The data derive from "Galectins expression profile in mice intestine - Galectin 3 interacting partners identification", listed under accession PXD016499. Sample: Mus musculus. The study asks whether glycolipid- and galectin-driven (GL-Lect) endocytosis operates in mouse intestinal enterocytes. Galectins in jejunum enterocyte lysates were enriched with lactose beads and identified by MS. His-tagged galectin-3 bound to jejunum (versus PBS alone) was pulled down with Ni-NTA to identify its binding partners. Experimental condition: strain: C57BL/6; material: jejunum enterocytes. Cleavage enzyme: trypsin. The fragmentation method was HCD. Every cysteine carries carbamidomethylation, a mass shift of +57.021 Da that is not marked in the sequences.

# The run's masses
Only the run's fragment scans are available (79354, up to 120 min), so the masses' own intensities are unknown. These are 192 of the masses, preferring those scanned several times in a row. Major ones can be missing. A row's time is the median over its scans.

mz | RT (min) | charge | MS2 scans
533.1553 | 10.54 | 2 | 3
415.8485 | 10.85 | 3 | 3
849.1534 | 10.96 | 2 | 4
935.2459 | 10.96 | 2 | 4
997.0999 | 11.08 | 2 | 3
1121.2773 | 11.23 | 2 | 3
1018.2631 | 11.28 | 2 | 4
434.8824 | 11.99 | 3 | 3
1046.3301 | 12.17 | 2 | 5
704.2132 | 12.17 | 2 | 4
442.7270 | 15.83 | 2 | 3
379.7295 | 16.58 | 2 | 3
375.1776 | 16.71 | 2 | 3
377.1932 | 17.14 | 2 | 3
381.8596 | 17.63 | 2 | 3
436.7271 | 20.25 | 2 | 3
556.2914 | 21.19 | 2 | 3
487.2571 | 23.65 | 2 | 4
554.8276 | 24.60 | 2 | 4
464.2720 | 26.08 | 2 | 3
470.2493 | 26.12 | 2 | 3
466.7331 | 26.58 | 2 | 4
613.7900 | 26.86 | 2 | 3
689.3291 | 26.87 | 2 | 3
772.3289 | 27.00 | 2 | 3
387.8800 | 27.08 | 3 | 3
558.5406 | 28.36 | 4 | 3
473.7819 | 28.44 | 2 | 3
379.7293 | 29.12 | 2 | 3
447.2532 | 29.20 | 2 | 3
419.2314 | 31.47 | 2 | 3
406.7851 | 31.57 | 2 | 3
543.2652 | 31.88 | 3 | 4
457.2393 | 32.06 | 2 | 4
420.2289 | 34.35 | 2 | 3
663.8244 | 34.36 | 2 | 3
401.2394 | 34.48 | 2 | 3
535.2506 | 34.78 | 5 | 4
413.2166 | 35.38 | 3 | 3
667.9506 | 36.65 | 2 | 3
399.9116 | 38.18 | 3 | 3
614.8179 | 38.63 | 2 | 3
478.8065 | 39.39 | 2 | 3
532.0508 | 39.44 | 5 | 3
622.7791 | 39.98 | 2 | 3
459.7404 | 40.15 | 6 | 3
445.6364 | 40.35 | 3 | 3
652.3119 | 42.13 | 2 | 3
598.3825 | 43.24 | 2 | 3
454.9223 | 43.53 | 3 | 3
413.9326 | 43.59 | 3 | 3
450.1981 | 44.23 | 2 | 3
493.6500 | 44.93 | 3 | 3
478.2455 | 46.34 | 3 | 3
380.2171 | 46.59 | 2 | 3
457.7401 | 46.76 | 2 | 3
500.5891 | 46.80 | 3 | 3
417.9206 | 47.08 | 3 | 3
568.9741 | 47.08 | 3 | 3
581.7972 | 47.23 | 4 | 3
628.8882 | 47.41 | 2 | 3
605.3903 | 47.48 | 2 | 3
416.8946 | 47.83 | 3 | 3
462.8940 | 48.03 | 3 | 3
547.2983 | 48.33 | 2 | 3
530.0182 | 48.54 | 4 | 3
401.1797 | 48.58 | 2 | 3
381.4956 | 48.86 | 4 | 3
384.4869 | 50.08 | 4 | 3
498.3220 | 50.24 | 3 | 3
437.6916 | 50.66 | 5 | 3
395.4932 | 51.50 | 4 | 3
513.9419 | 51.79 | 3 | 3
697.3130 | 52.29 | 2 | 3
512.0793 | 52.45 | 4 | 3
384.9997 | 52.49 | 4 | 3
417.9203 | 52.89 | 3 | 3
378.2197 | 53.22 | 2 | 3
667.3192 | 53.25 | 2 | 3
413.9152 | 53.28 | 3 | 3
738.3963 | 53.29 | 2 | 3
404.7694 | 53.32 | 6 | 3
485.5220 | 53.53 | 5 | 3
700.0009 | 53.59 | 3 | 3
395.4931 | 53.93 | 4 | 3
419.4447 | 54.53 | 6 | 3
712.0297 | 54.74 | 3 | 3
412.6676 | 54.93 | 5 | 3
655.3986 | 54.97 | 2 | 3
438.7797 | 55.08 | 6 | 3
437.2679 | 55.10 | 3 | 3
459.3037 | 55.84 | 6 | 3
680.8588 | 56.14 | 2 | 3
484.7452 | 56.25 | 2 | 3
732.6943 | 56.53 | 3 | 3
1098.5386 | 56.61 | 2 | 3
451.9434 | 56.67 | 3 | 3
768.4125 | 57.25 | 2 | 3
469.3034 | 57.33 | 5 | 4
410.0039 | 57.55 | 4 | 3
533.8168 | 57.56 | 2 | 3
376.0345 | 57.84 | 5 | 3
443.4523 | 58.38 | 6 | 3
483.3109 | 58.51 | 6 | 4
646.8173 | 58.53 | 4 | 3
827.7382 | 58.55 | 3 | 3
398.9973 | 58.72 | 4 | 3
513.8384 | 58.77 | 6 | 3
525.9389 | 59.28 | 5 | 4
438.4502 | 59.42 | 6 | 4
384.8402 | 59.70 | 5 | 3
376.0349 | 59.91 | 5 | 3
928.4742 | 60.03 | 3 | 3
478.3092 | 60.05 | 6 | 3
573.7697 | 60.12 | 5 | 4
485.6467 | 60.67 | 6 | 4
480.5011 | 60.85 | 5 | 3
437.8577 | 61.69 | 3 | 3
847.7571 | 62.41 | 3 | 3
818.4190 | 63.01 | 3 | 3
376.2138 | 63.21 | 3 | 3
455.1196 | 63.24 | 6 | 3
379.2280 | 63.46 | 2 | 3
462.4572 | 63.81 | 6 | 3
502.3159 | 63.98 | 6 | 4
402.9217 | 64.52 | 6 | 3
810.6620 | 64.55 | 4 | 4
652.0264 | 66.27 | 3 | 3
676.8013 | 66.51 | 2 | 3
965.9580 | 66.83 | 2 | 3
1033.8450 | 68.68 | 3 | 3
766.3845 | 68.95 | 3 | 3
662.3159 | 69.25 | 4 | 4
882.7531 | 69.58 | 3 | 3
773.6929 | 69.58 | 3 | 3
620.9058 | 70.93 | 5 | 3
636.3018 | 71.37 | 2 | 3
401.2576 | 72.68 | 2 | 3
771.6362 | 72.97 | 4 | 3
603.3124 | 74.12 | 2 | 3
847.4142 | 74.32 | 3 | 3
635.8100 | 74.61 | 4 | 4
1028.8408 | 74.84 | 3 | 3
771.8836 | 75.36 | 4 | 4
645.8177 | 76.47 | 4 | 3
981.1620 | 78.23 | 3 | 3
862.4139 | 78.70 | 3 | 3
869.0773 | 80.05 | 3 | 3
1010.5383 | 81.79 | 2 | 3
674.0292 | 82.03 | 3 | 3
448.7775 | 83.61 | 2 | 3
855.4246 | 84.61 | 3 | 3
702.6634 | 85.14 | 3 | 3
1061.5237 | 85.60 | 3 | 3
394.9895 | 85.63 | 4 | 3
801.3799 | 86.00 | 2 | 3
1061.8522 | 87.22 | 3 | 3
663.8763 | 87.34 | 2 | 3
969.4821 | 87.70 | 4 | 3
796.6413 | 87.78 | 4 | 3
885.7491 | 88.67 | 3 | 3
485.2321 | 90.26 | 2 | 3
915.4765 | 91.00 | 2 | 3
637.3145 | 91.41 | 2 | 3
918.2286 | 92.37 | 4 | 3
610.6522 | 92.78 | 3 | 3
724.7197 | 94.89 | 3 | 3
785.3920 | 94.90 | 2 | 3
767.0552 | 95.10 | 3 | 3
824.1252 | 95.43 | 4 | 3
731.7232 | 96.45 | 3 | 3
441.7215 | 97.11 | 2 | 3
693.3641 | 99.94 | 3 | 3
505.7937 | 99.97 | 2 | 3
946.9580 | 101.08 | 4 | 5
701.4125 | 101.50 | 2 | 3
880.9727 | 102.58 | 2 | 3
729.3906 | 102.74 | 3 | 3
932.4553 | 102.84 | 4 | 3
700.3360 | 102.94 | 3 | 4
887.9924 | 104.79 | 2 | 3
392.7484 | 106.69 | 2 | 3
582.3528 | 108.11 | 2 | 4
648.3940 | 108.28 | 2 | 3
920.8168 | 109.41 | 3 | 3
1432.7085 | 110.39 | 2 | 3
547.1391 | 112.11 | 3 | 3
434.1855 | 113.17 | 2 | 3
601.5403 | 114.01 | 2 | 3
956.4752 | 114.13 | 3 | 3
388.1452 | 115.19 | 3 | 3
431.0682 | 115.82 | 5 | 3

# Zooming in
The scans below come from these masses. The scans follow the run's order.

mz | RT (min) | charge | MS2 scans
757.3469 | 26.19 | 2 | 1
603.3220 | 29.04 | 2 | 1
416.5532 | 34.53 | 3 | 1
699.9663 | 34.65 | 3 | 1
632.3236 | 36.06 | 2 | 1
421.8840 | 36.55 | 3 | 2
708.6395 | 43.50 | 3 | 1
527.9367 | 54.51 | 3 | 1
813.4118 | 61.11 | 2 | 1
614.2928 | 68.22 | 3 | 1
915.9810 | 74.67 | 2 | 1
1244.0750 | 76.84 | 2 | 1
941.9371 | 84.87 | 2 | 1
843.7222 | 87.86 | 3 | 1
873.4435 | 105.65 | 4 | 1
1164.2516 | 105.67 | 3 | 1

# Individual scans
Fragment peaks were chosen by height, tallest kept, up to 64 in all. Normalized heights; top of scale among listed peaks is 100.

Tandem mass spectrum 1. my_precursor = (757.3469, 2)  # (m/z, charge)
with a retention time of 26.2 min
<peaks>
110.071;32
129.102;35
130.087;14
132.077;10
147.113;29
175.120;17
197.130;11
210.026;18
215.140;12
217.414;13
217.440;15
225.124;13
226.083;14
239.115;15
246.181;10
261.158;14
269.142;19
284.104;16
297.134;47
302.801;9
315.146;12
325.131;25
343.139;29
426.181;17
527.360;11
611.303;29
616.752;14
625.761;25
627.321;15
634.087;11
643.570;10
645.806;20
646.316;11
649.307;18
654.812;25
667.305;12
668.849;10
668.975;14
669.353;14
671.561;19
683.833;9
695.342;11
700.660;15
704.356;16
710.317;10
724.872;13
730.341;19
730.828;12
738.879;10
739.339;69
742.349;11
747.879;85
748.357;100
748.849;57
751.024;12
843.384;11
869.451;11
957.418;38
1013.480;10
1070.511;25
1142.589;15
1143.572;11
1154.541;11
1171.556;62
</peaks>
Peptide call: unidentified

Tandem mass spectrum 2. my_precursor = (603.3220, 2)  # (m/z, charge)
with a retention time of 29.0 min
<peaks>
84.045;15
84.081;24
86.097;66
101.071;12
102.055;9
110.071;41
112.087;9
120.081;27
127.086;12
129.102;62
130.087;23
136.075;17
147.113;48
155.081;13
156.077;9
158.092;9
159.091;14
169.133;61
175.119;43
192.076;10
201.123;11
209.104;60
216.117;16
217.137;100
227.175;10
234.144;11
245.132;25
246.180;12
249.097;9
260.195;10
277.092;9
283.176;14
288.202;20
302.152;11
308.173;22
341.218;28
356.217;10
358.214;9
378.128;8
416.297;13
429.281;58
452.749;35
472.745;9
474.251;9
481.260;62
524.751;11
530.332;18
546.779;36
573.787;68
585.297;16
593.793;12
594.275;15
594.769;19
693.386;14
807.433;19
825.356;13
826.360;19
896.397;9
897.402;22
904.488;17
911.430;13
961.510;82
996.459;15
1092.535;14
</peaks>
Peptide call: IMGPNYTPGKK
Certainty: very high
Explained peaks:
<peaks>
84.045;15 ?
84.081;24 imm(K-NH3)
86.097;66 imm(L/I)
101.071;12 ?
102.055;9 ?
110.071;41 ?
112.087;9 ?
120.081;27 ?
127.086;12 internal GP-CO
129.102;62 y1-H2O
130.087;23 y1-NH3
136.075;17 imm(Y)
147.113;48 y1
155.081;13 internal GP
156.077;9 ?
158.092;9 ?
159.091;14 ?
169.133;61 ?
175.119;43 ?
192.076;10 ?
201.123;11 ?
209.104;60 ?
216.117;16 ?
217.137;100 a2
227.175;10 ?
234.144;11 ?
245.132;25 b2
246.180;12 ?
249.097;9 ?
260.195;10 ?
277.092;9 ?
283.176;14 internal PGK
288.202;20 ?
302.152;11 b3
308.173;22 ?
341.218;28 ?
356.217;10 ?
358.214;9 ?
378.128;8 ?
416.297;13 ?
429.281;58 y4
452.749;35 y8 2+
472.745;9 y9-NH3 2+
474.251;9 ?
481.260;62 y9 2+
524.751;11 ?
530.332;18 y5
546.779;36 y10 2+
573.787;68 ?
585.297;16 ?
593.793;12 ?
594.275;15 ?
594.769;19 ?
693.386;14 y6
807.433;19 y7
825.356;13 ?
826.360;19 ?
896.397;9 ?
897.402;22 ?
904.488;17 y8
911.430;13 ?
961.510;82 y9
996.459;15 ?
1092.535;14 y10
</peaks>

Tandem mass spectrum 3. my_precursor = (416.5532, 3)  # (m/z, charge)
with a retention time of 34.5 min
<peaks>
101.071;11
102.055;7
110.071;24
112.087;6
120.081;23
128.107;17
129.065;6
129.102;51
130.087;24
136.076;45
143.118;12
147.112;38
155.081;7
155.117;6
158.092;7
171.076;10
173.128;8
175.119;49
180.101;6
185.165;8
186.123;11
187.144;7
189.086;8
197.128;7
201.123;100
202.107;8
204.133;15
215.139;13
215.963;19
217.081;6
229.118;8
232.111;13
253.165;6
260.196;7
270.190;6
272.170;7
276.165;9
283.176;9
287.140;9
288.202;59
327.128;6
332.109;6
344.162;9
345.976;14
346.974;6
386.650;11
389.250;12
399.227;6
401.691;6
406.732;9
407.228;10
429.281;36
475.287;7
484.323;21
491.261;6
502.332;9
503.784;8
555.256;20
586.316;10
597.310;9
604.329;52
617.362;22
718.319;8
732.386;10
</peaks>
Against scan 2, this peptide measures about 42.01 Da heavier. Recurring here: that scan's y1 and y4. Shifted by that mass: scan 2's b2 to 287.140, b3 to 344.162.
Peptide call: (ac)-IMGPNYTPGKK
Certainty: very high
Explained peaks:
<peaks>
101.071;11 ?
102.055;7 ?
110.071;24 ?
112.087;6 ?
120.081;23 ?
128.107;17 a1
129.065;6 ?
129.102;51 y1-H2O
130.087;24 y1-NH3
136.076;45 imm(Y)
143.118;12 ?
147.112;38 y1
155.081;7 ?
155.117;6 ?
158.092;7 ?
171.076;10 ?
173.128;8 ?
175.119;49 ?
180.101;6 ?
185.165;8 ?
186.123;11 ?
187.144;7 ?
189.086;8 ?
197.128;7 ?
201.123;100 ?
202.107;8 ?
204.133;15 ?
215.139;13 ?
215.963;19 ?
217.081;6 ?
229.118;8 ?
232.111;13 ?
253.165;6 ?
260.196;7 ?
270.190;6 ?
272.170;7 ?
276.165;9 ?
283.176;9 internal PGK
287.140;9 b2
288.202;59 ?
327.128;6 ?
332.109;6 ?
344.162;9 b3
345.976;14 ?
346.974;6 ?
386.650;11 ?
389.250;12 ?
399.227;6 ?
401.691;6 ?
406.732;9 ?
407.228;10 ?
429.281;36 y4
475.287;7 ?
484.323;21 ?
491.261;6 ?
502.332;9 ?
503.784;8 ?
555.256;20 b5
586.316;10 ?
597.310;9 ?
604.329;52 ?
617.362;22 ?
718.319;8 b6
732.386;10 ?
</peaks>

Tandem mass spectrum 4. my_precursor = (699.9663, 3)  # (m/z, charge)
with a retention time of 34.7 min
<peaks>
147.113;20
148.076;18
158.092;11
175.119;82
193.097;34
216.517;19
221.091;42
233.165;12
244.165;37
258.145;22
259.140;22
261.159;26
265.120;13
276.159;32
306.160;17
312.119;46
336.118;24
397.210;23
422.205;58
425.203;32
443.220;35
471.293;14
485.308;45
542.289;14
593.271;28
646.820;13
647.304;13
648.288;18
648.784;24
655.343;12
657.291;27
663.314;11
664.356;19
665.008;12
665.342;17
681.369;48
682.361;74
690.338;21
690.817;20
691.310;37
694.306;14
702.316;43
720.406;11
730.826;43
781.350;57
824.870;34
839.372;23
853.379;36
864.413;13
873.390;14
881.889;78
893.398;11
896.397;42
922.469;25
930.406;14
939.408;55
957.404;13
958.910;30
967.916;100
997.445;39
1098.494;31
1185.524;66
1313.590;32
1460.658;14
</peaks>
Peptide call: YGDGGSTFQSTTGHCVHMR
Certainty: very high
Explained peaks:
<peaks>
147.113;20 ?
148.076;18 ?
158.092;11 y1-NH3
175.119;82 y1
193.097;34 a2
216.517;19 ?
221.091;42 b2
233.165;12 ?
244.165;37 ?
258.145;22 ?
259.140;22 ?
261.159;26 ?
265.120;13 ?
276.159;32 ?
306.160;17 y2
312.119;46 ?
336.118;24 b3
397.210;23 ?
422.205;58 ?
425.203;32 ?
443.220;35 y3
471.293;14 ?
485.308;45 ?
542.289;14 y4
593.271;28 y10 2+
646.820;13 ?
647.304;13 ?
648.288;18 y11-H2O 2+
648.784;24 y11-NH3 2+
655.343;12 ?
657.291;27 y11 2+
663.314;11 ?
664.356;19 ?
665.008;12 ?
665.342;17 ?
681.369;48 ?
682.361;74 ?
690.338;21 ?
690.817;20 ?
691.310;37 ?
694.306;14 ?
702.316;43 y5
720.406;11 ?
730.826;43 y12 2+
781.350;57 y13 2+
824.870;34 y14 2+
839.372;23 y6
853.379;36 y15 2+
864.413;13 ?
873.390;14 y16-NH3 2+
881.889;78 y16 2+
893.398;11 ?
896.397;42 y7
922.469;25 ?
930.406;14 y17-H2O 2+
939.408;55 y17 2+
957.404;13 ?
958.910;30 y18-H2O 2+
967.916;100 y18 2+
997.445;39 y8
1098.494;31 y9
1185.524;66 y10
1313.590;32 y11
1460.658;14 y12
</peaks>

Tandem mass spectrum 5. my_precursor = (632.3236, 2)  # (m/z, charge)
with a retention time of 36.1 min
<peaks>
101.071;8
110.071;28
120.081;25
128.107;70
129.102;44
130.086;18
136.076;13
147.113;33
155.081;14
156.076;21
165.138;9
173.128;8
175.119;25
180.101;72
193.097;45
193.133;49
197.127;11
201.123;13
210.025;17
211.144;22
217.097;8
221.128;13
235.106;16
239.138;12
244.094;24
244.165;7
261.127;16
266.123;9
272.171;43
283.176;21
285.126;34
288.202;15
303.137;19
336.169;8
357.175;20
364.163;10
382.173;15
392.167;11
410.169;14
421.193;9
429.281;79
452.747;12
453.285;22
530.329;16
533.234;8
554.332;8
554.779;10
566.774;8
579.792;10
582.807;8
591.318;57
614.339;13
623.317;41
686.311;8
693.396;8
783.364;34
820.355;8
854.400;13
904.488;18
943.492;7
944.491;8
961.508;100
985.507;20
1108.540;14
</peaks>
Compared with scan 3, this peptide measures about 15.99 Da heavier. Recurring here: that scan's y1 and y4. Shifted by that mass: that scan's b2 to 303.137.
Peptide call: (ac)-IM(ox)GPNYTPGKK
Certainty: very high
Explained peaks:
<peaks>
101.071;8 ?
110.071;28 ?
120.081;25 ?
128.107;70 a1
129.102;44 y1-H2O
130.086;18 y1-NH3
136.076;13 imm(Y)
147.113;33 y1
155.081;14 ?
156.076;21 ?
165.138;9 ?
173.128;8 ?
175.119;25 ?
180.101;72 ?
193.097;45 ?
193.133;49 ?
197.127;11 ?
201.123;13 ?
210.025;17 ?
211.144;22 ?
217.097;8 ?
221.128;13 ?
235.106;16 ?
239.138;12 b2-CH4SO
244.094;24 ?
244.165;7 ?
261.127;16 ?
266.123;9 ?
272.171;43 ?
283.176;21 internal PGK
285.126;34 b2-H2O
288.202;15 ?
303.137;19 b2
336.169;8 ?
357.175;20 ?
364.163;10 ?
382.173;15 ?
392.167;11 ?
410.169;14 ?
421.193;9 ?
429.281;79 y4
452.747;12 y8 2+
453.285;22 ?
530.329;16 y5
533.234;8 ?
554.332;8 ?
554.779;10 y10 2+
566.774;8 ?
579.792;10 ?
582.807;8 ?
591.318;57 ?
614.339;13 ?
623.317;41 precursor-H2O 2+
686.311;8 ?
693.396;8 y6
783.364;34 ?
820.355;8 ?
854.400;13 ?
904.488;18 y8
943.492;7 y9-H2O
944.491;8 y9-NH3
961.508;100 y9
985.507;20 ?
1108.540;14 y10
</peaks>

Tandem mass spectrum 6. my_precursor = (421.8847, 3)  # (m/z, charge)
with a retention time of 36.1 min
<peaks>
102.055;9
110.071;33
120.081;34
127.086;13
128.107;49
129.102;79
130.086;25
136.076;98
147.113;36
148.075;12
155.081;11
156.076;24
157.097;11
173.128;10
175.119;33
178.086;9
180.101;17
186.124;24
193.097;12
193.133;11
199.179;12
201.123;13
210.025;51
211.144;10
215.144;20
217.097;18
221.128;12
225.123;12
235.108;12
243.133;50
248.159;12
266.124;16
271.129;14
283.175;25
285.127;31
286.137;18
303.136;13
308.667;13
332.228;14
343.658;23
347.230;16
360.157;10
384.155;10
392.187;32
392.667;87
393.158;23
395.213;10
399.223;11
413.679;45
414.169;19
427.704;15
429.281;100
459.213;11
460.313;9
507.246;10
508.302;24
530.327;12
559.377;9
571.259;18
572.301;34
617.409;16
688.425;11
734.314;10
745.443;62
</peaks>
The same neutral mass as scan 5, in a different charge state and at about the same time. The peaks in common include that scan's b2, y1, y4 and y5.
Peptide call: (ac)-IM(ox)GPNYTPGKK
Certainty: very high
Explained peaks:
<peaks>
102.055;9 ?
110.071;33 ?
120.081;34 ?
127.086;13 ?
128.107;49 a1
129.102;79 y1-H2O
130.086;25 y1-NH3
136.076;98 imm(Y)
147.113;36 y1
148.075;12 ?
155.081;11 ?
156.076;24 ?
157.097;11 ?
173.128;10 ?
175.119;33 ?
178.086;9 ?
180.101;17 ?
186.124;24 ?
193.097;12 ?
193.133;11 ?
199.179;12 ?
201.123;13 ?
210.025;51 ?
211.144;10 ?
215.144;20 y4 2+
217.097;18 ?
221.128;12 ?
225.123;12 ?
235.108;12 ?
243.133;50 ?
248.159;12 ?
266.124;16 ?
271.129;14 ?
283.175;25 internal PGK
285.127;31 b2-H2O
286.137;18 ?
303.136;13 b2
308.667;13 ?
332.228;14 y3
343.658;23 ?
347.230;16 ?
360.157;10 b3
384.155;10 ?
392.187;32 ?
392.667;87 ?
393.158;23 ?
395.213;10 y7-H2O 2+
399.223;11 ?
413.679;45 ?
414.169;19 ?
427.704;15 ?
429.281;100 y4
459.213;11 ?
460.313;9 ?
507.246;10 ?
508.302;24 ?
530.327;12 y5
559.377;9 ?
571.259;18 ?
572.301;34 ?
617.409;16 ?
688.425;11 ?
734.314;10 b6
745.443;62 ?
</peaks>

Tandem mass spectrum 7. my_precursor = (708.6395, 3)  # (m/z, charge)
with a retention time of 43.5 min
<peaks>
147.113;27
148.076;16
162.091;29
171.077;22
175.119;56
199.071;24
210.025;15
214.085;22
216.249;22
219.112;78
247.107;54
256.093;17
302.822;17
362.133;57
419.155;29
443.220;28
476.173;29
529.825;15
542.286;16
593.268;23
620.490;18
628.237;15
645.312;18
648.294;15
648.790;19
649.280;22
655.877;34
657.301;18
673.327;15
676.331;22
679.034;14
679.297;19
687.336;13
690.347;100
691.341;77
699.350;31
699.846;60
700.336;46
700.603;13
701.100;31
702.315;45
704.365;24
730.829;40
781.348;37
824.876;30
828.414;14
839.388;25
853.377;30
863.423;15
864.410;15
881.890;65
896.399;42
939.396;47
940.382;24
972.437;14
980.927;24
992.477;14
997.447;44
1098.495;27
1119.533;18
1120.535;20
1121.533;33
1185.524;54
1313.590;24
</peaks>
Compared with scan 4, this peptide measures about 26.02 Da heavier. Shared peaks include scan 4's y10 2+, y11, y11 2+, y12 2+, y13 2+, y14 2+, y15 2+ and y16 2+. Moved by the same mass: that scan's b2 to 247.107, b3 to 362.133.
Peptide call: (+26)-YGDGGSTFQSTTGHCVHMR
Certainty: high
Explained peaks:
<peaks>
147.113;27 ?
148.076;16 ?
162.091;29 a1
171.077;22 ?
175.119;56 y1
199.071;24 ?
210.025;15 ?
214.085;22 ?
216.249;22 ?
219.112;78 a2
247.107;54 b2
256.093;17 ?
302.822;17 ?
362.133;57 b3
419.155;29 b4
443.220;28 y3
476.173;29 b5
529.825;15 ?
542.286;16 y4
593.268;23 y10 2+
620.490;18 ?
628.237;15 ?
645.312;18 ?
648.294;15 y11-H2O 2+
648.790;19 y11-NH3 2+
649.280;22 ?
655.877;34 ?
657.301;18 y11 2+
673.327;15 ?
676.331;22 ?
679.034;14 ?
679.297;19 ?
687.336;13 ?
690.347;100 ?
691.341;77 ?
699.350;31 ?
699.846;60 ?
700.336;46 ?
700.603;13 ?
701.100;31 ?
702.315;45 y5
704.365;24 ?
730.829;40 y12 2+
781.348;37 y13 2+
824.876;30 y14 2+
828.414;14 ?
839.388;25 y6
853.377;30 y15 2+
863.423;15 ?
864.410;15 ?
881.890;65 y16 2+
896.399;42 y7
939.396;47 b9
940.382;24 ?
972.437;14 ?
980.927;24 ?
992.477;14 ?
997.447;44 y8
1098.495;27 y9
1119.533;18 ?
1120.535;20 ?
1121.533;33 ?
1185.524;54 y10
1313.590;24 y11
</peaks>

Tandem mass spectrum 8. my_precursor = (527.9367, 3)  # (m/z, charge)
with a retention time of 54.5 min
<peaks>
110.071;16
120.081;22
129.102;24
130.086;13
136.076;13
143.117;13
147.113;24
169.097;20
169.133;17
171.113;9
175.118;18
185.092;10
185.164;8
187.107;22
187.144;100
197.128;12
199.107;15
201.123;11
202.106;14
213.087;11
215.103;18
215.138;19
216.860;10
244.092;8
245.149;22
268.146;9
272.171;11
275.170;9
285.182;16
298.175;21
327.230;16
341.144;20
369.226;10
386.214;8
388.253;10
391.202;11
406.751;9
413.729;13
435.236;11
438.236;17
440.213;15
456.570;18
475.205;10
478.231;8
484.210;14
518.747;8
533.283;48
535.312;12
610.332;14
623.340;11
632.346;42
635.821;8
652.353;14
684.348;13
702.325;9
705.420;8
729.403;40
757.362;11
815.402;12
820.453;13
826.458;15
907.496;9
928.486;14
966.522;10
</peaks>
Peptide call: VDPDQVILSHSPM(ox)K
Certainty: very high
Explained peaks:
<peaks>
110.071;16 imm(H)
120.081;22 ?
129.102;24 y1-H2O
130.086;13 y1-NH3
136.076;13 ?
143.117;13 ?
147.113;24 y1
169.097;20 ?
169.133;17 ?
171.113;9 ?
175.118;18 ?
185.092;10 ?
185.164;8 ?
187.107;22 a2
187.144;100 ?
197.128;12 ?
199.107;15 ?
201.123;11 ?
202.106;14 ?
213.087;11 ?
215.103;18 b2
215.138;19 ?
216.860;10 ?
244.092;8 ?
245.149;22 ?
268.146;9 ?
272.171;11 ?
275.170;9 ?
285.182;16 ?
298.175;21 ?
327.230;16 ?
341.144;20 ?
369.226;10 ?
386.214;8 ?
388.253;10 ?
391.202;11 y3
406.751;9 ?
413.729;13 ?
435.236;11 ?
438.236;17 ?
440.213;15 ?
456.570;18 y12 3+
475.205;10 ?
478.231;8 y4
484.210;14 ?
518.747;8 ?
533.283;48 ?
535.312;12 ?
610.332;14 ?
623.340;11 ?
632.346;42 ?
635.821;8 y11 2+
652.353;14 y12-CH4SO 2+
684.348;13 y12 2+
702.325;9 y6
705.420;8 ?
729.403;40 ?
757.362;11 ?
815.402;12 y7
820.453;13 ?
826.458;15 ?
907.496;9 ?
928.486;14 y8
966.522;10 ?
</peaks>

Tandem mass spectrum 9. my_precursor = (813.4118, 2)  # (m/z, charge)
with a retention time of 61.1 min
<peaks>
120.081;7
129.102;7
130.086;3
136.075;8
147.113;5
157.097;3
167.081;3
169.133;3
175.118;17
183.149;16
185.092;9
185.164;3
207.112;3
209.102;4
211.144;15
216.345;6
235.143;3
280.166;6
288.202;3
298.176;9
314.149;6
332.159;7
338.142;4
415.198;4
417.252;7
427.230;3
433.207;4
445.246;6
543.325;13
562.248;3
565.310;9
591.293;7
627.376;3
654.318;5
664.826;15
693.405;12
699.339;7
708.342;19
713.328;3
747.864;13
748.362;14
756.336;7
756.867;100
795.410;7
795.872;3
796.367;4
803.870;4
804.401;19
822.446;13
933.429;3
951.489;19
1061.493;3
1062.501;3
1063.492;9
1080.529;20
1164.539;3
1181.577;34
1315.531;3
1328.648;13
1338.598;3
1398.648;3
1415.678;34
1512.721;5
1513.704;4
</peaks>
Peptide call: LPSFTEEEKNYIR
Certainty: very high
Explained peaks:
<peaks>
120.081;7 imm(F)
129.102;7 ?
130.086;3 ?
136.075;8 imm(Y)
147.113;5 ?
157.097;3 internal PS-CO
167.081;3 internal PS-H2O
169.133;3 ?
175.118;17 y1
183.149;16 a2
185.092;9 internal PS
185.164;3 ?
207.112;3 ?
209.102;4 ?
211.144;15 b2
216.345;6 ?
235.143;3 ?
280.166;6 b3-H2O
288.202;3 y2
298.176;9 b3
314.149;6 internal PSF-H2O
332.159;7 internal PSF
338.142;4 ?
415.198;4 ?
417.252;7 a4
427.230;3 b4-H2O
433.207;4 internal PSFT
445.246;6 b4
543.325;13 ?
562.248;3 internal PSFTE
565.310;9 y4
591.293;7 y9 2+
627.376;3 ?
654.318;5 ?
664.826;15 y10 2+
693.405;12 y5
699.339;7 y11-H2O 2+
708.342;19 y11 2+
713.328;3 ?
747.864;13 y12-H2O 2+
748.362;14 y12-NH3 2+
756.336;7 ?
756.867;100 y12 2+
795.410;7 ?
795.872;3 ?
796.367;4 ?
803.870;4 ?
804.401;19 precursor-H2O 2+
822.446;13 y6
933.429;3 ?
951.489;19 y7
1061.493;3 ?
1062.501;3 ?
1063.492;9 ?
1080.529;20 y8
1164.539;3 ?
1181.577;34 y9
1315.531;3 ?
1328.648;13 y10
1338.598;3 ?
1398.648;3 y11-NH3
1415.678;34 y11
1512.721;5 y12
1513.704;4 ?
</peaks>

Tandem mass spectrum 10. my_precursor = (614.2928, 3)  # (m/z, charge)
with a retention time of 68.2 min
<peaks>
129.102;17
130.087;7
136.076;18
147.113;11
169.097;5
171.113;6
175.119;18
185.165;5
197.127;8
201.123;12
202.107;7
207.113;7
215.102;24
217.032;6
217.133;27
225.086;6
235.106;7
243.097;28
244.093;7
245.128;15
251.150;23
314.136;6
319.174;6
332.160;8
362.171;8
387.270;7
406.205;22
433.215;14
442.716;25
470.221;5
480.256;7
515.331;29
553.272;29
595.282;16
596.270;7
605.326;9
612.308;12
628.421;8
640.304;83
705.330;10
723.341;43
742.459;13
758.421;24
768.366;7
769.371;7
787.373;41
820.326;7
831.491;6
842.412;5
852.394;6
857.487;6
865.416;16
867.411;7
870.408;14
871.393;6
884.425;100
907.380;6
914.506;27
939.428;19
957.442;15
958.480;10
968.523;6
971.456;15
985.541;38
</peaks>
Peptide call: LHTQDQFSPFSFSSGR
Certainty: very high
Explained peaks:
<peaks>
129.102;17 ?
130.087;7 ?
136.076;18 ?
147.113;11 ?
169.097;5 ?
171.113;6 ?
175.119;18 y1
185.165;5 ?
197.127;8 ?
201.123;12 ?
202.107;7 ?
207.113;7 internal FS-CO
215.102;24 ?
217.032;6 ?
217.133;27 internal PF-CO
225.086;6 ?
235.106;7 internal FS
243.097;28 ?
244.093;7 internal QD
245.128;15 internal PF
251.150;23 b2
314.136;6 ?
319.174;6 y3
332.160;8 internal FSP
362.171;8 b6 2+
387.270;7 ?
406.205;22 y4
433.215;14 ?
442.716;25 y8 2+
470.221;5 b8-H2O 2+
480.256;7 b4
515.331;29 ?
553.272;29 y5
595.282;16 b5
596.270;7 ?
605.326;9 ?
612.308;12 ?
628.421;8 ?
640.304;83 y6
705.330;10 b6-H2O
723.341;43 b6
742.459;13 ?
758.421;24 ?
768.366;7 ?
769.371;7 ?
787.373;41 y7
820.326;7 ?
831.491;6 ?
842.412;5 a7
852.394;6 b7-H2O
857.487;6 ?
865.416;16 ?
867.411;7 ?
870.408;14 b7
871.393;6 ?
884.425;100 y8
907.380;6 ?
914.506;27 ?
939.428;19 b8-H2O
957.442;15 b8
958.480;10 ?
968.523;6 ?
971.456;15 y9
985.541;38 ?
</peaks>

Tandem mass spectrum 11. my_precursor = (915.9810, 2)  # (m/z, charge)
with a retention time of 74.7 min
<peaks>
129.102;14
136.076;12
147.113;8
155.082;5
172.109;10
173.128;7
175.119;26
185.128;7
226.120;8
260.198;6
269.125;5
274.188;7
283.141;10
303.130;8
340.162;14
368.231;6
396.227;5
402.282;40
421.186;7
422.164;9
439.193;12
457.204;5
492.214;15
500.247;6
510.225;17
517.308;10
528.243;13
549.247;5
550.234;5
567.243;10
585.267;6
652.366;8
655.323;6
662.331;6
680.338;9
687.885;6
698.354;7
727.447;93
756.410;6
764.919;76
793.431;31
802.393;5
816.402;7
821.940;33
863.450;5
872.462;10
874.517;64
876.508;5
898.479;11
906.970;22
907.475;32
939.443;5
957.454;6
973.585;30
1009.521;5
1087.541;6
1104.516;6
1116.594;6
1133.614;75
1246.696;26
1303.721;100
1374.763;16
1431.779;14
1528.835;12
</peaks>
Peptide call: STGGPGAGLCVFPLDKVR
Certainty: very high
Explained peaks:
<peaks>
129.102;14 ?
136.076;12 ?
147.113;8 ?
155.082;5 internal GP
172.109;10 ?
173.128;7 ?
175.119;26 y1
185.128;7 ?
226.120;8 internal PGA
260.198;6 ?
269.125;5 internal GGPG
274.188;7 y2
283.141;10 internal GPGA
303.130;8 b4
340.162;14 ?
368.231;6 ?
396.227;5 internal PGAGL
402.282;40 y3
421.186;7 ?
422.164;9 ?
439.193;12 b6-H2O
457.204;5 b6
492.214;15 ?
500.247;6 a7
510.225;17 b7-H2O
517.308;10 y4
528.243;13 b7
549.247;5 ?
550.234;5 ?
567.243;10 ?
585.267;6 b8
652.366;8 y11 2+
655.323;6 ?
662.331;6 ?
680.338;9 b9-H2O
687.885;6 y12 2+
698.354;7 b9
727.447;93 y6
756.410;6 y14-NH3 2+
764.919;76 y14 2+
793.431;31 y15 2+
802.393;5 ?
816.402;7 ?
821.940;33 y16 2+
863.450;5 y17-H2O 2+
872.462;10 y17 2+
874.517;64 y7
876.508;5 ?
898.479;11 ?
906.970;22 precursor-H2O 2+
907.475;32 precursor-NH3 2+
939.443;5 b11-H2O
957.454;6 b11
973.585;30 y8
1009.521;5 ?
1087.541;6 ?
1104.516;6 b12
1116.594;6 y9-NH3
1133.614;75 y9
1246.696;26 y10
1303.721;100 y11
1374.763;16 y12
1431.779;14 y13
1528.835;12 y14
</peaks>

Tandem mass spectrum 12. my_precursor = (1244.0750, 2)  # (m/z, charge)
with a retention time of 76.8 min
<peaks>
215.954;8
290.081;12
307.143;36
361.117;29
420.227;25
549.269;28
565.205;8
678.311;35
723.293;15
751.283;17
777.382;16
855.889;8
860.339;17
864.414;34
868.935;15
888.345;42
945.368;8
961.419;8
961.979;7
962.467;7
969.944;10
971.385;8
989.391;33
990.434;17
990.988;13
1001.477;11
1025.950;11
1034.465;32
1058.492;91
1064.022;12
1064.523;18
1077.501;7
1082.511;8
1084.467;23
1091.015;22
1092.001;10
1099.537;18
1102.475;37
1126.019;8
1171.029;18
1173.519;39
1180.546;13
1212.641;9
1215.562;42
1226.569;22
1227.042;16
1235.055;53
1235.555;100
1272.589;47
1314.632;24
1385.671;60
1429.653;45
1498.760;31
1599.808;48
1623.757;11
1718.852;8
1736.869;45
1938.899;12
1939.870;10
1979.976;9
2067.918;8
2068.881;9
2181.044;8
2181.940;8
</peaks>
Peptide call: CEAFGWHTIIVDGHSVEELCK
Certainty: very high
Explained peaks:
<peaks>
215.954;8 ?
290.081;12 b2
307.143;36 y2
361.117;29 b3
420.227;25 y3
549.269;28 y4
565.205;8 b5
678.311;35 y5
723.293;15 a6
751.283;17 b6
777.382;16 y6
855.889;8 b15 2+
860.339;17 ?
864.414;34 y7
868.935;15 y15 2+
888.345;42 b7
945.368;8 ?
961.419;8 ?
961.979;7 y16 2+
962.467;7 ?
969.944;10 b17 2+
971.385;8 b8-H2O
989.391;33 b8
990.434;17 ?
990.988;13 ?
1001.477;11 y8
1025.950;11 ?
1034.465;32 b18 2+
1058.492;91 y9
1064.022;12 y18 2+
1064.523;18 y18 2+ M+1
1077.501;7 ?
1082.511;8 ?
1084.467;23 b9-H2O
1091.015;22 b19 2+
1092.001;10 ?
1099.537;18 y19 2+
1102.475;37 b9
1126.019;8 ?
1171.029;18 b20 2+
1173.519;39 y10
1180.546;13 ?
1212.641;9 ?
1215.562;42 b10
1226.569;22 ?
1227.042;16 ?
1235.055;53 precursor-H2O 2+
1235.555;100 precursor-NH3 2+
1272.589;47 y11
1314.632;24 b11
1385.671;60 y12
1429.653;45 b12
1498.760;31 y13
1599.808;48 y14
1623.757;11 b14
1718.852;8 y15-H2O
1736.869;45 y15
1938.899;12 b17
1939.870;10 ?
1979.976;9 y17
2067.918;8 b18
2068.881;9 ?
2181.044;8 ?
2181.940;8 ?
</peaks>

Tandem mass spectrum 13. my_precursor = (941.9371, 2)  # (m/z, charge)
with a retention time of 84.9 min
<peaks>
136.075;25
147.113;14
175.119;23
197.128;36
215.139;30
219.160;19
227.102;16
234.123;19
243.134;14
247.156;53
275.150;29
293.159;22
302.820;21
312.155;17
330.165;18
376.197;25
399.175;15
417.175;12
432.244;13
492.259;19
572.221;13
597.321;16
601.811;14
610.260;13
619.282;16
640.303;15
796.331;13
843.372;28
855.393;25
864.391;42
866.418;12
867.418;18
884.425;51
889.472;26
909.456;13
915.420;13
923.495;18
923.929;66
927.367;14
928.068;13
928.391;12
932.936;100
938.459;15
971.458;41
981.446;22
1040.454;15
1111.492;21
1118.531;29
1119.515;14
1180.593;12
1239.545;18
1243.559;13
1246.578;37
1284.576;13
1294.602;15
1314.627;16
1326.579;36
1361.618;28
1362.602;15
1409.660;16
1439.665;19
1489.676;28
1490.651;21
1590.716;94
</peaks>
Relative to scan 10, the neutral mass is about 42.00 Da heavier. Recurring here: that scan's y1, y6, y8 and y9. Shifted by that mass: that scan's b2 to 293.159.
Peptide call: (ac)-LHTQDQFSPFSFSSGR
Certainty: high
Explained peaks:
<peaks>
136.075;25 ?
147.113;14 ?
175.119;23 y1
197.128;36 ?
215.139;30 ?
219.160;19 ?
227.102;16 ?
234.123;19 ?
243.134;14 ?
247.156;53 ?
275.150;29 b2-H2O
293.159;22 b2
302.820;21 ?
312.155;17 ?
330.165;18 ?
376.197;25 b3-H2O
399.175;15 ?
417.175;12 ?
432.244;13 ?
492.259;19 ?
572.221;13 ?
597.321;16 ?
601.811;14 ?
610.260;13 ?
619.282;16 b5-H2O
640.303;15 y6
796.331;13 ?
843.372;28 ?
855.393;25 y15-H2O 2+
864.391;42 y15 2+
866.418;12 y8-H2O
867.418;18 ?
884.425;51 y8
889.472;26 ?
909.456;13 ?
915.420;13 ?
923.495;18 ?
923.929;66 ?
927.367;14 ?
928.068;13 ?
928.391;12 ?
932.936;100 precursor-H2O 2+
938.459;15 ?
971.458;41 y9
981.446;22 b8-H2O
1040.454;15 ?
1111.492;21 ?
1118.531;29 y10
1119.515;14 ?
1180.593;12 ?
1239.545;18 ?
1243.559;13 b10
1246.578;37 y11
1284.576;13 ?
1294.602;15 ?
1314.627;16 ?
1326.579;36 ?
1361.618;28 y12
1362.602;15 ?
1409.660;16 ?
1439.665;19 ?
1489.676;28 y13
1490.651;21 ?
1590.716;94 y14
</peaks>

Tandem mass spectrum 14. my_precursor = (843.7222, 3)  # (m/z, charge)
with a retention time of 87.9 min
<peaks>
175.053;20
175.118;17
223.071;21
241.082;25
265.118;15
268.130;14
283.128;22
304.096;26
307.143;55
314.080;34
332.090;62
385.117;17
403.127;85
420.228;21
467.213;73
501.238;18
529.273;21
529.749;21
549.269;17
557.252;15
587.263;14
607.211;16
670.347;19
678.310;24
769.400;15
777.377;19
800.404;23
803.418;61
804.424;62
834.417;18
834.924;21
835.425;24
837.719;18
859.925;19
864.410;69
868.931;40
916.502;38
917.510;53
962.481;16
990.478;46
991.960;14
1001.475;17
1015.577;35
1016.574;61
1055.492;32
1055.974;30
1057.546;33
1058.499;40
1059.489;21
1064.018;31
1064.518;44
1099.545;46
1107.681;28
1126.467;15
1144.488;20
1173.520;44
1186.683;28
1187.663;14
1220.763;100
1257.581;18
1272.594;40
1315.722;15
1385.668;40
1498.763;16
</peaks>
Against scan 12, this peptide measures about 42.01 Da heavier. Recurring here: scan 12's y9, y10, y11, y12, y13, y15 2+, y18 2+ and y19 2+. Moved by the same mass: that scan's b2 to 332.090, b3 to 403.127, b5 to 607.211, b9 to 1144.488, b10 to 1257.581.
Peptide call: (ac)-CEAFGWHTIIVDGHSVEELCK
Certainty: moderate
Explained peaks:
<peaks>
175.053;20 a1
175.118;17 ?
223.071;21 ?
241.082;25 ?
265.118;15 ?
268.130;14 ?
283.128;22 ?
304.096;26 a2
307.143;55 y2
314.080;34 b2-H2O
332.090;62 b2
385.117;17 b3-H2O
403.127;85 b3
420.228;21 y3
467.213;73 ?
501.238;18 y8 2+
529.273;21 ?
529.749;21 y9 2+
549.269;17 y4
557.252;15 ?
587.263;14 y10 2+
607.211;16 b5
670.347;19 ?
678.310;24 y5
769.400;15 ?
777.377;19 y6
800.404;23 y14 2+
803.418;61 ?
804.424;62 ?
834.417;18 ?
834.924;21 ?
835.425;24 ?
837.719;18 precursor-H2O 3+
859.925;19 y15-H2O 2+
864.410;69 y7
868.931;40 y15 2+
916.502;38 ?
917.510;53 ?
962.481;16 ?
990.478;46 y17 2+
991.960;14 ?
1001.475;17 y8
1015.577;35 ?
1016.574;61 ?
1055.492;32 y18-NH3 2+
1055.974;30 ?
1057.546;33 ?
1058.499;40 y9
1059.489;21 ?
1064.018;31 y18 2+
1064.518;44 y18 2+ M+1
1099.545;46 y19 2+
1107.681;28 ?
1126.467;15 b9-H2O
1144.488;20 b9
1173.520;44 y10
1186.683;28 ?
1187.663;14 ?
1220.763;100 ?
1257.581;18 b10
1272.594;40 y11
1315.722;15 ?
1385.668;40 y12
1498.763;16 y13
</peaks>

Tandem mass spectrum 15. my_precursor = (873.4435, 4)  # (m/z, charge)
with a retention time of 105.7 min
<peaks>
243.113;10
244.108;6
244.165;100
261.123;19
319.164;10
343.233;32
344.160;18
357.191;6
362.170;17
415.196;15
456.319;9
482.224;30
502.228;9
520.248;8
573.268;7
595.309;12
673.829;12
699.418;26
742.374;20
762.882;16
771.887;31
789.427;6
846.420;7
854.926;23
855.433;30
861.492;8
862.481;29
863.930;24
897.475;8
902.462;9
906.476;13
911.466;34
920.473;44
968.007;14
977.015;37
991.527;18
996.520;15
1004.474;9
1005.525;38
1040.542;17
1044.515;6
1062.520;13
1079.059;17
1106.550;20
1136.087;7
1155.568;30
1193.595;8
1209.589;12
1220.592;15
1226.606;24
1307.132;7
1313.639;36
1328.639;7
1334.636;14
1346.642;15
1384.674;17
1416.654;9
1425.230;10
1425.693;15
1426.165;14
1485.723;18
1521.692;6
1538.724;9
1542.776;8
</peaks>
Peptide call: HPQELLASADFHPVPSIIGFNNDEYGWIVPK
Certainty: very high
Explained peaks:
<peaks>
243.113;10 ?
244.108;6 internal GW
244.165;100 y2
261.123;19 ?
319.164;10 ?
343.233;32 y3
344.160;18 ?
357.191;6 internal GWI
362.170;17 ?
415.196;15 ?
456.319;9 y4
482.224;30 ?
502.228;9 ?
520.248;8 ?
573.268;7 ?
595.309;12 ?
673.829;12 b12 2+
699.418;26 y6
742.374;20 ?
762.882;16 b14-H2O 2+
771.887;31 b14 2+
789.427;6 b7
846.420;7 ?
854.926;23 b16-H2O 2+
855.433;30 b16-H2O 2+ M+1
861.492;8 ?
862.481;29 y7
863.930;24 b16 2+
897.475;8 ?
902.462;9 ?
906.476;13 ?
911.466;34 b17-H2O 2+
920.473;44 b17 2+
968.007;14 b18-H2O 2+
977.015;37 b18 2+
991.527;18 y8
996.520;15 b19-H2O 2+
1004.474;9 ?
1005.525;38 b19 2+
1040.542;17 ?
1044.515;6 b10-H2O
1062.520;13 b10
1079.059;17 b20 2+
1106.550;20 y9
1136.087;7 b21 2+
1155.568;30 ?
1193.595;8 ?
1209.589;12 b11
1220.592;15 y10
1226.606;24 ?
1307.132;7 ?
1313.639;36 ?
1328.639;7 b12-H2O
1334.636;14 y11
1346.642;15 b12
1384.674;17 ?
1416.654;9 b26-NH3 2+
1425.230;10 ?
1425.693;15 b13-H2O
1426.165;14 ?
1485.723;18 ?
1521.692;6 y13-NH3
1538.724;9 y13
1542.776;8 b14
</peaks>

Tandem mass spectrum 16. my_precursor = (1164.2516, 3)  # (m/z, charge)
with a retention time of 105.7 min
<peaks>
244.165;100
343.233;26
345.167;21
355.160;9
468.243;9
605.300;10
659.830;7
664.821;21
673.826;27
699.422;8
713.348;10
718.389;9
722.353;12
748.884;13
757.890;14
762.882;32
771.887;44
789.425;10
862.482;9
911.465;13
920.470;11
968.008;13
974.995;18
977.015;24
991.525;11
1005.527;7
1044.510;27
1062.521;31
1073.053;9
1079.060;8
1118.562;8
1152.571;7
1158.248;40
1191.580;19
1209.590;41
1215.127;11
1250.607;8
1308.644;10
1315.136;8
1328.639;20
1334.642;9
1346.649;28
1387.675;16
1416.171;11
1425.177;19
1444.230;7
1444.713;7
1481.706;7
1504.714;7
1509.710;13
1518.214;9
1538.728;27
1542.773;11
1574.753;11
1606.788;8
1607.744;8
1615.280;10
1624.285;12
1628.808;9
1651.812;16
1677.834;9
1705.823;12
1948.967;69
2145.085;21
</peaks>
The same neutral mass as scan 15, in a different charge state and at about the same time. Shared peaks include scan 15's b20 2+, y2, y3, y6, y7, y8, y11 and y13.
Peptide call: HPQELLASADFHPVPSIIGFNNDEYGWIVPK
Certainty: very high
Explained peaks:
<peaks>
244.165;100 y2
343.233;26 y3
345.167;21 b3-H2O
355.160;9 internal PQE
468.243;9 internal PQEL
605.300;10 b5
659.830;7 ?
664.821;21 b12-H2O 2+
673.826;27 b12 2+
699.422;8 y6
713.348;10 b13-H2O 2+
718.389;9 b6
722.353;12 b13 2+
748.884;13 ?
757.890;14 ?
762.882;32 b14-H2O 2+
771.887;44 b14 2+
789.425;10 b7
862.482;9 y7
911.465;13 b17-H2O 2+
920.470;11 b17 2+
968.008;13 b18-H2O 2+
974.995;18 y17 2+
977.015;24 b18 2+
991.525;11 y8
1005.527;7 b19 2+
1044.510;27 b10-H2O
1062.521;31 b10
1073.053;9 y19 2+
1079.060;8 b20 2+
1118.562;8 y30 3+
1152.571;7 ?
1158.248;40 precursor-H2O 3+
1191.580;19 b11-H2O
1209.590;41 b11
1215.127;11 y21 2+
1250.607;8 b23 2+
1308.644;10 ?
1315.136;8 b24 2+
1328.639;20 b12-H2O
1334.642;9 y11
1346.649;28 b12
1387.675;16 b25-H2O 2+
1416.171;11 b26-H2O 2+
1425.177;19 b26 2+
1444.230;7 ?
1444.713;7 ?
1481.706;7 y12
1504.714;7 ?
1509.710;13 b27-NH3 2+
1518.214;9 b27 2+
1538.728;27 y13
1542.773;11 b14
1574.753;11 b28 2+
1606.788;8 ?
1607.744;8 ?
1615.280;10 b29-H2O 2+
1624.285;12 b29 2+
1628.808;9 y29 2+
1651.812;16 y14
1677.834;9 ?
1705.823;12 ?
1948.967;69 y17
2145.085;21 y19
</peaks>

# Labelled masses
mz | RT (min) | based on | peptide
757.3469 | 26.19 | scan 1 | unknown
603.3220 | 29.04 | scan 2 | IMGPNYTPGKK
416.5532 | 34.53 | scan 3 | (ac)-IMGPNYTPGKK
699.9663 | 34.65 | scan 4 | YGDGGSTFQSTTGHCVHMR
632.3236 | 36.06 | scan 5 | (ac)-IM(ox)GPNYTPGKK
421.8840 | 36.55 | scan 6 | (ac)-IM(ox)GPNYTPGKK
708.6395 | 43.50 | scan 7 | (+26)-YGDGGSTFQSTTGHCVHMR
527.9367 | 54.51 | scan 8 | VDPDQVILSHSPM(ox)K
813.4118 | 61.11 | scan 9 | LPSFTEEEKNYIR
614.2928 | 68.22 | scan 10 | LHTQDQFSPFSFSSGR
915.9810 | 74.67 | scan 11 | STGGPGAGLCVFPLDKVR
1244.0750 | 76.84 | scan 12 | CEAFGWHTIIVDGHSVEELCK
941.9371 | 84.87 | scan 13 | (ac)-LHTQDQFSPFSFSSGR
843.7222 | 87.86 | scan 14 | (ac)-CEAFGWHTIIVDGHSVEELCK (uncertain)
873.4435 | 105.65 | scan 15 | HPQELLASADFHPVPSIIGFNNDEYGWIVPK
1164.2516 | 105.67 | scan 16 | HPQELLASADFHPVPSIIGFNNDEYGWIVPK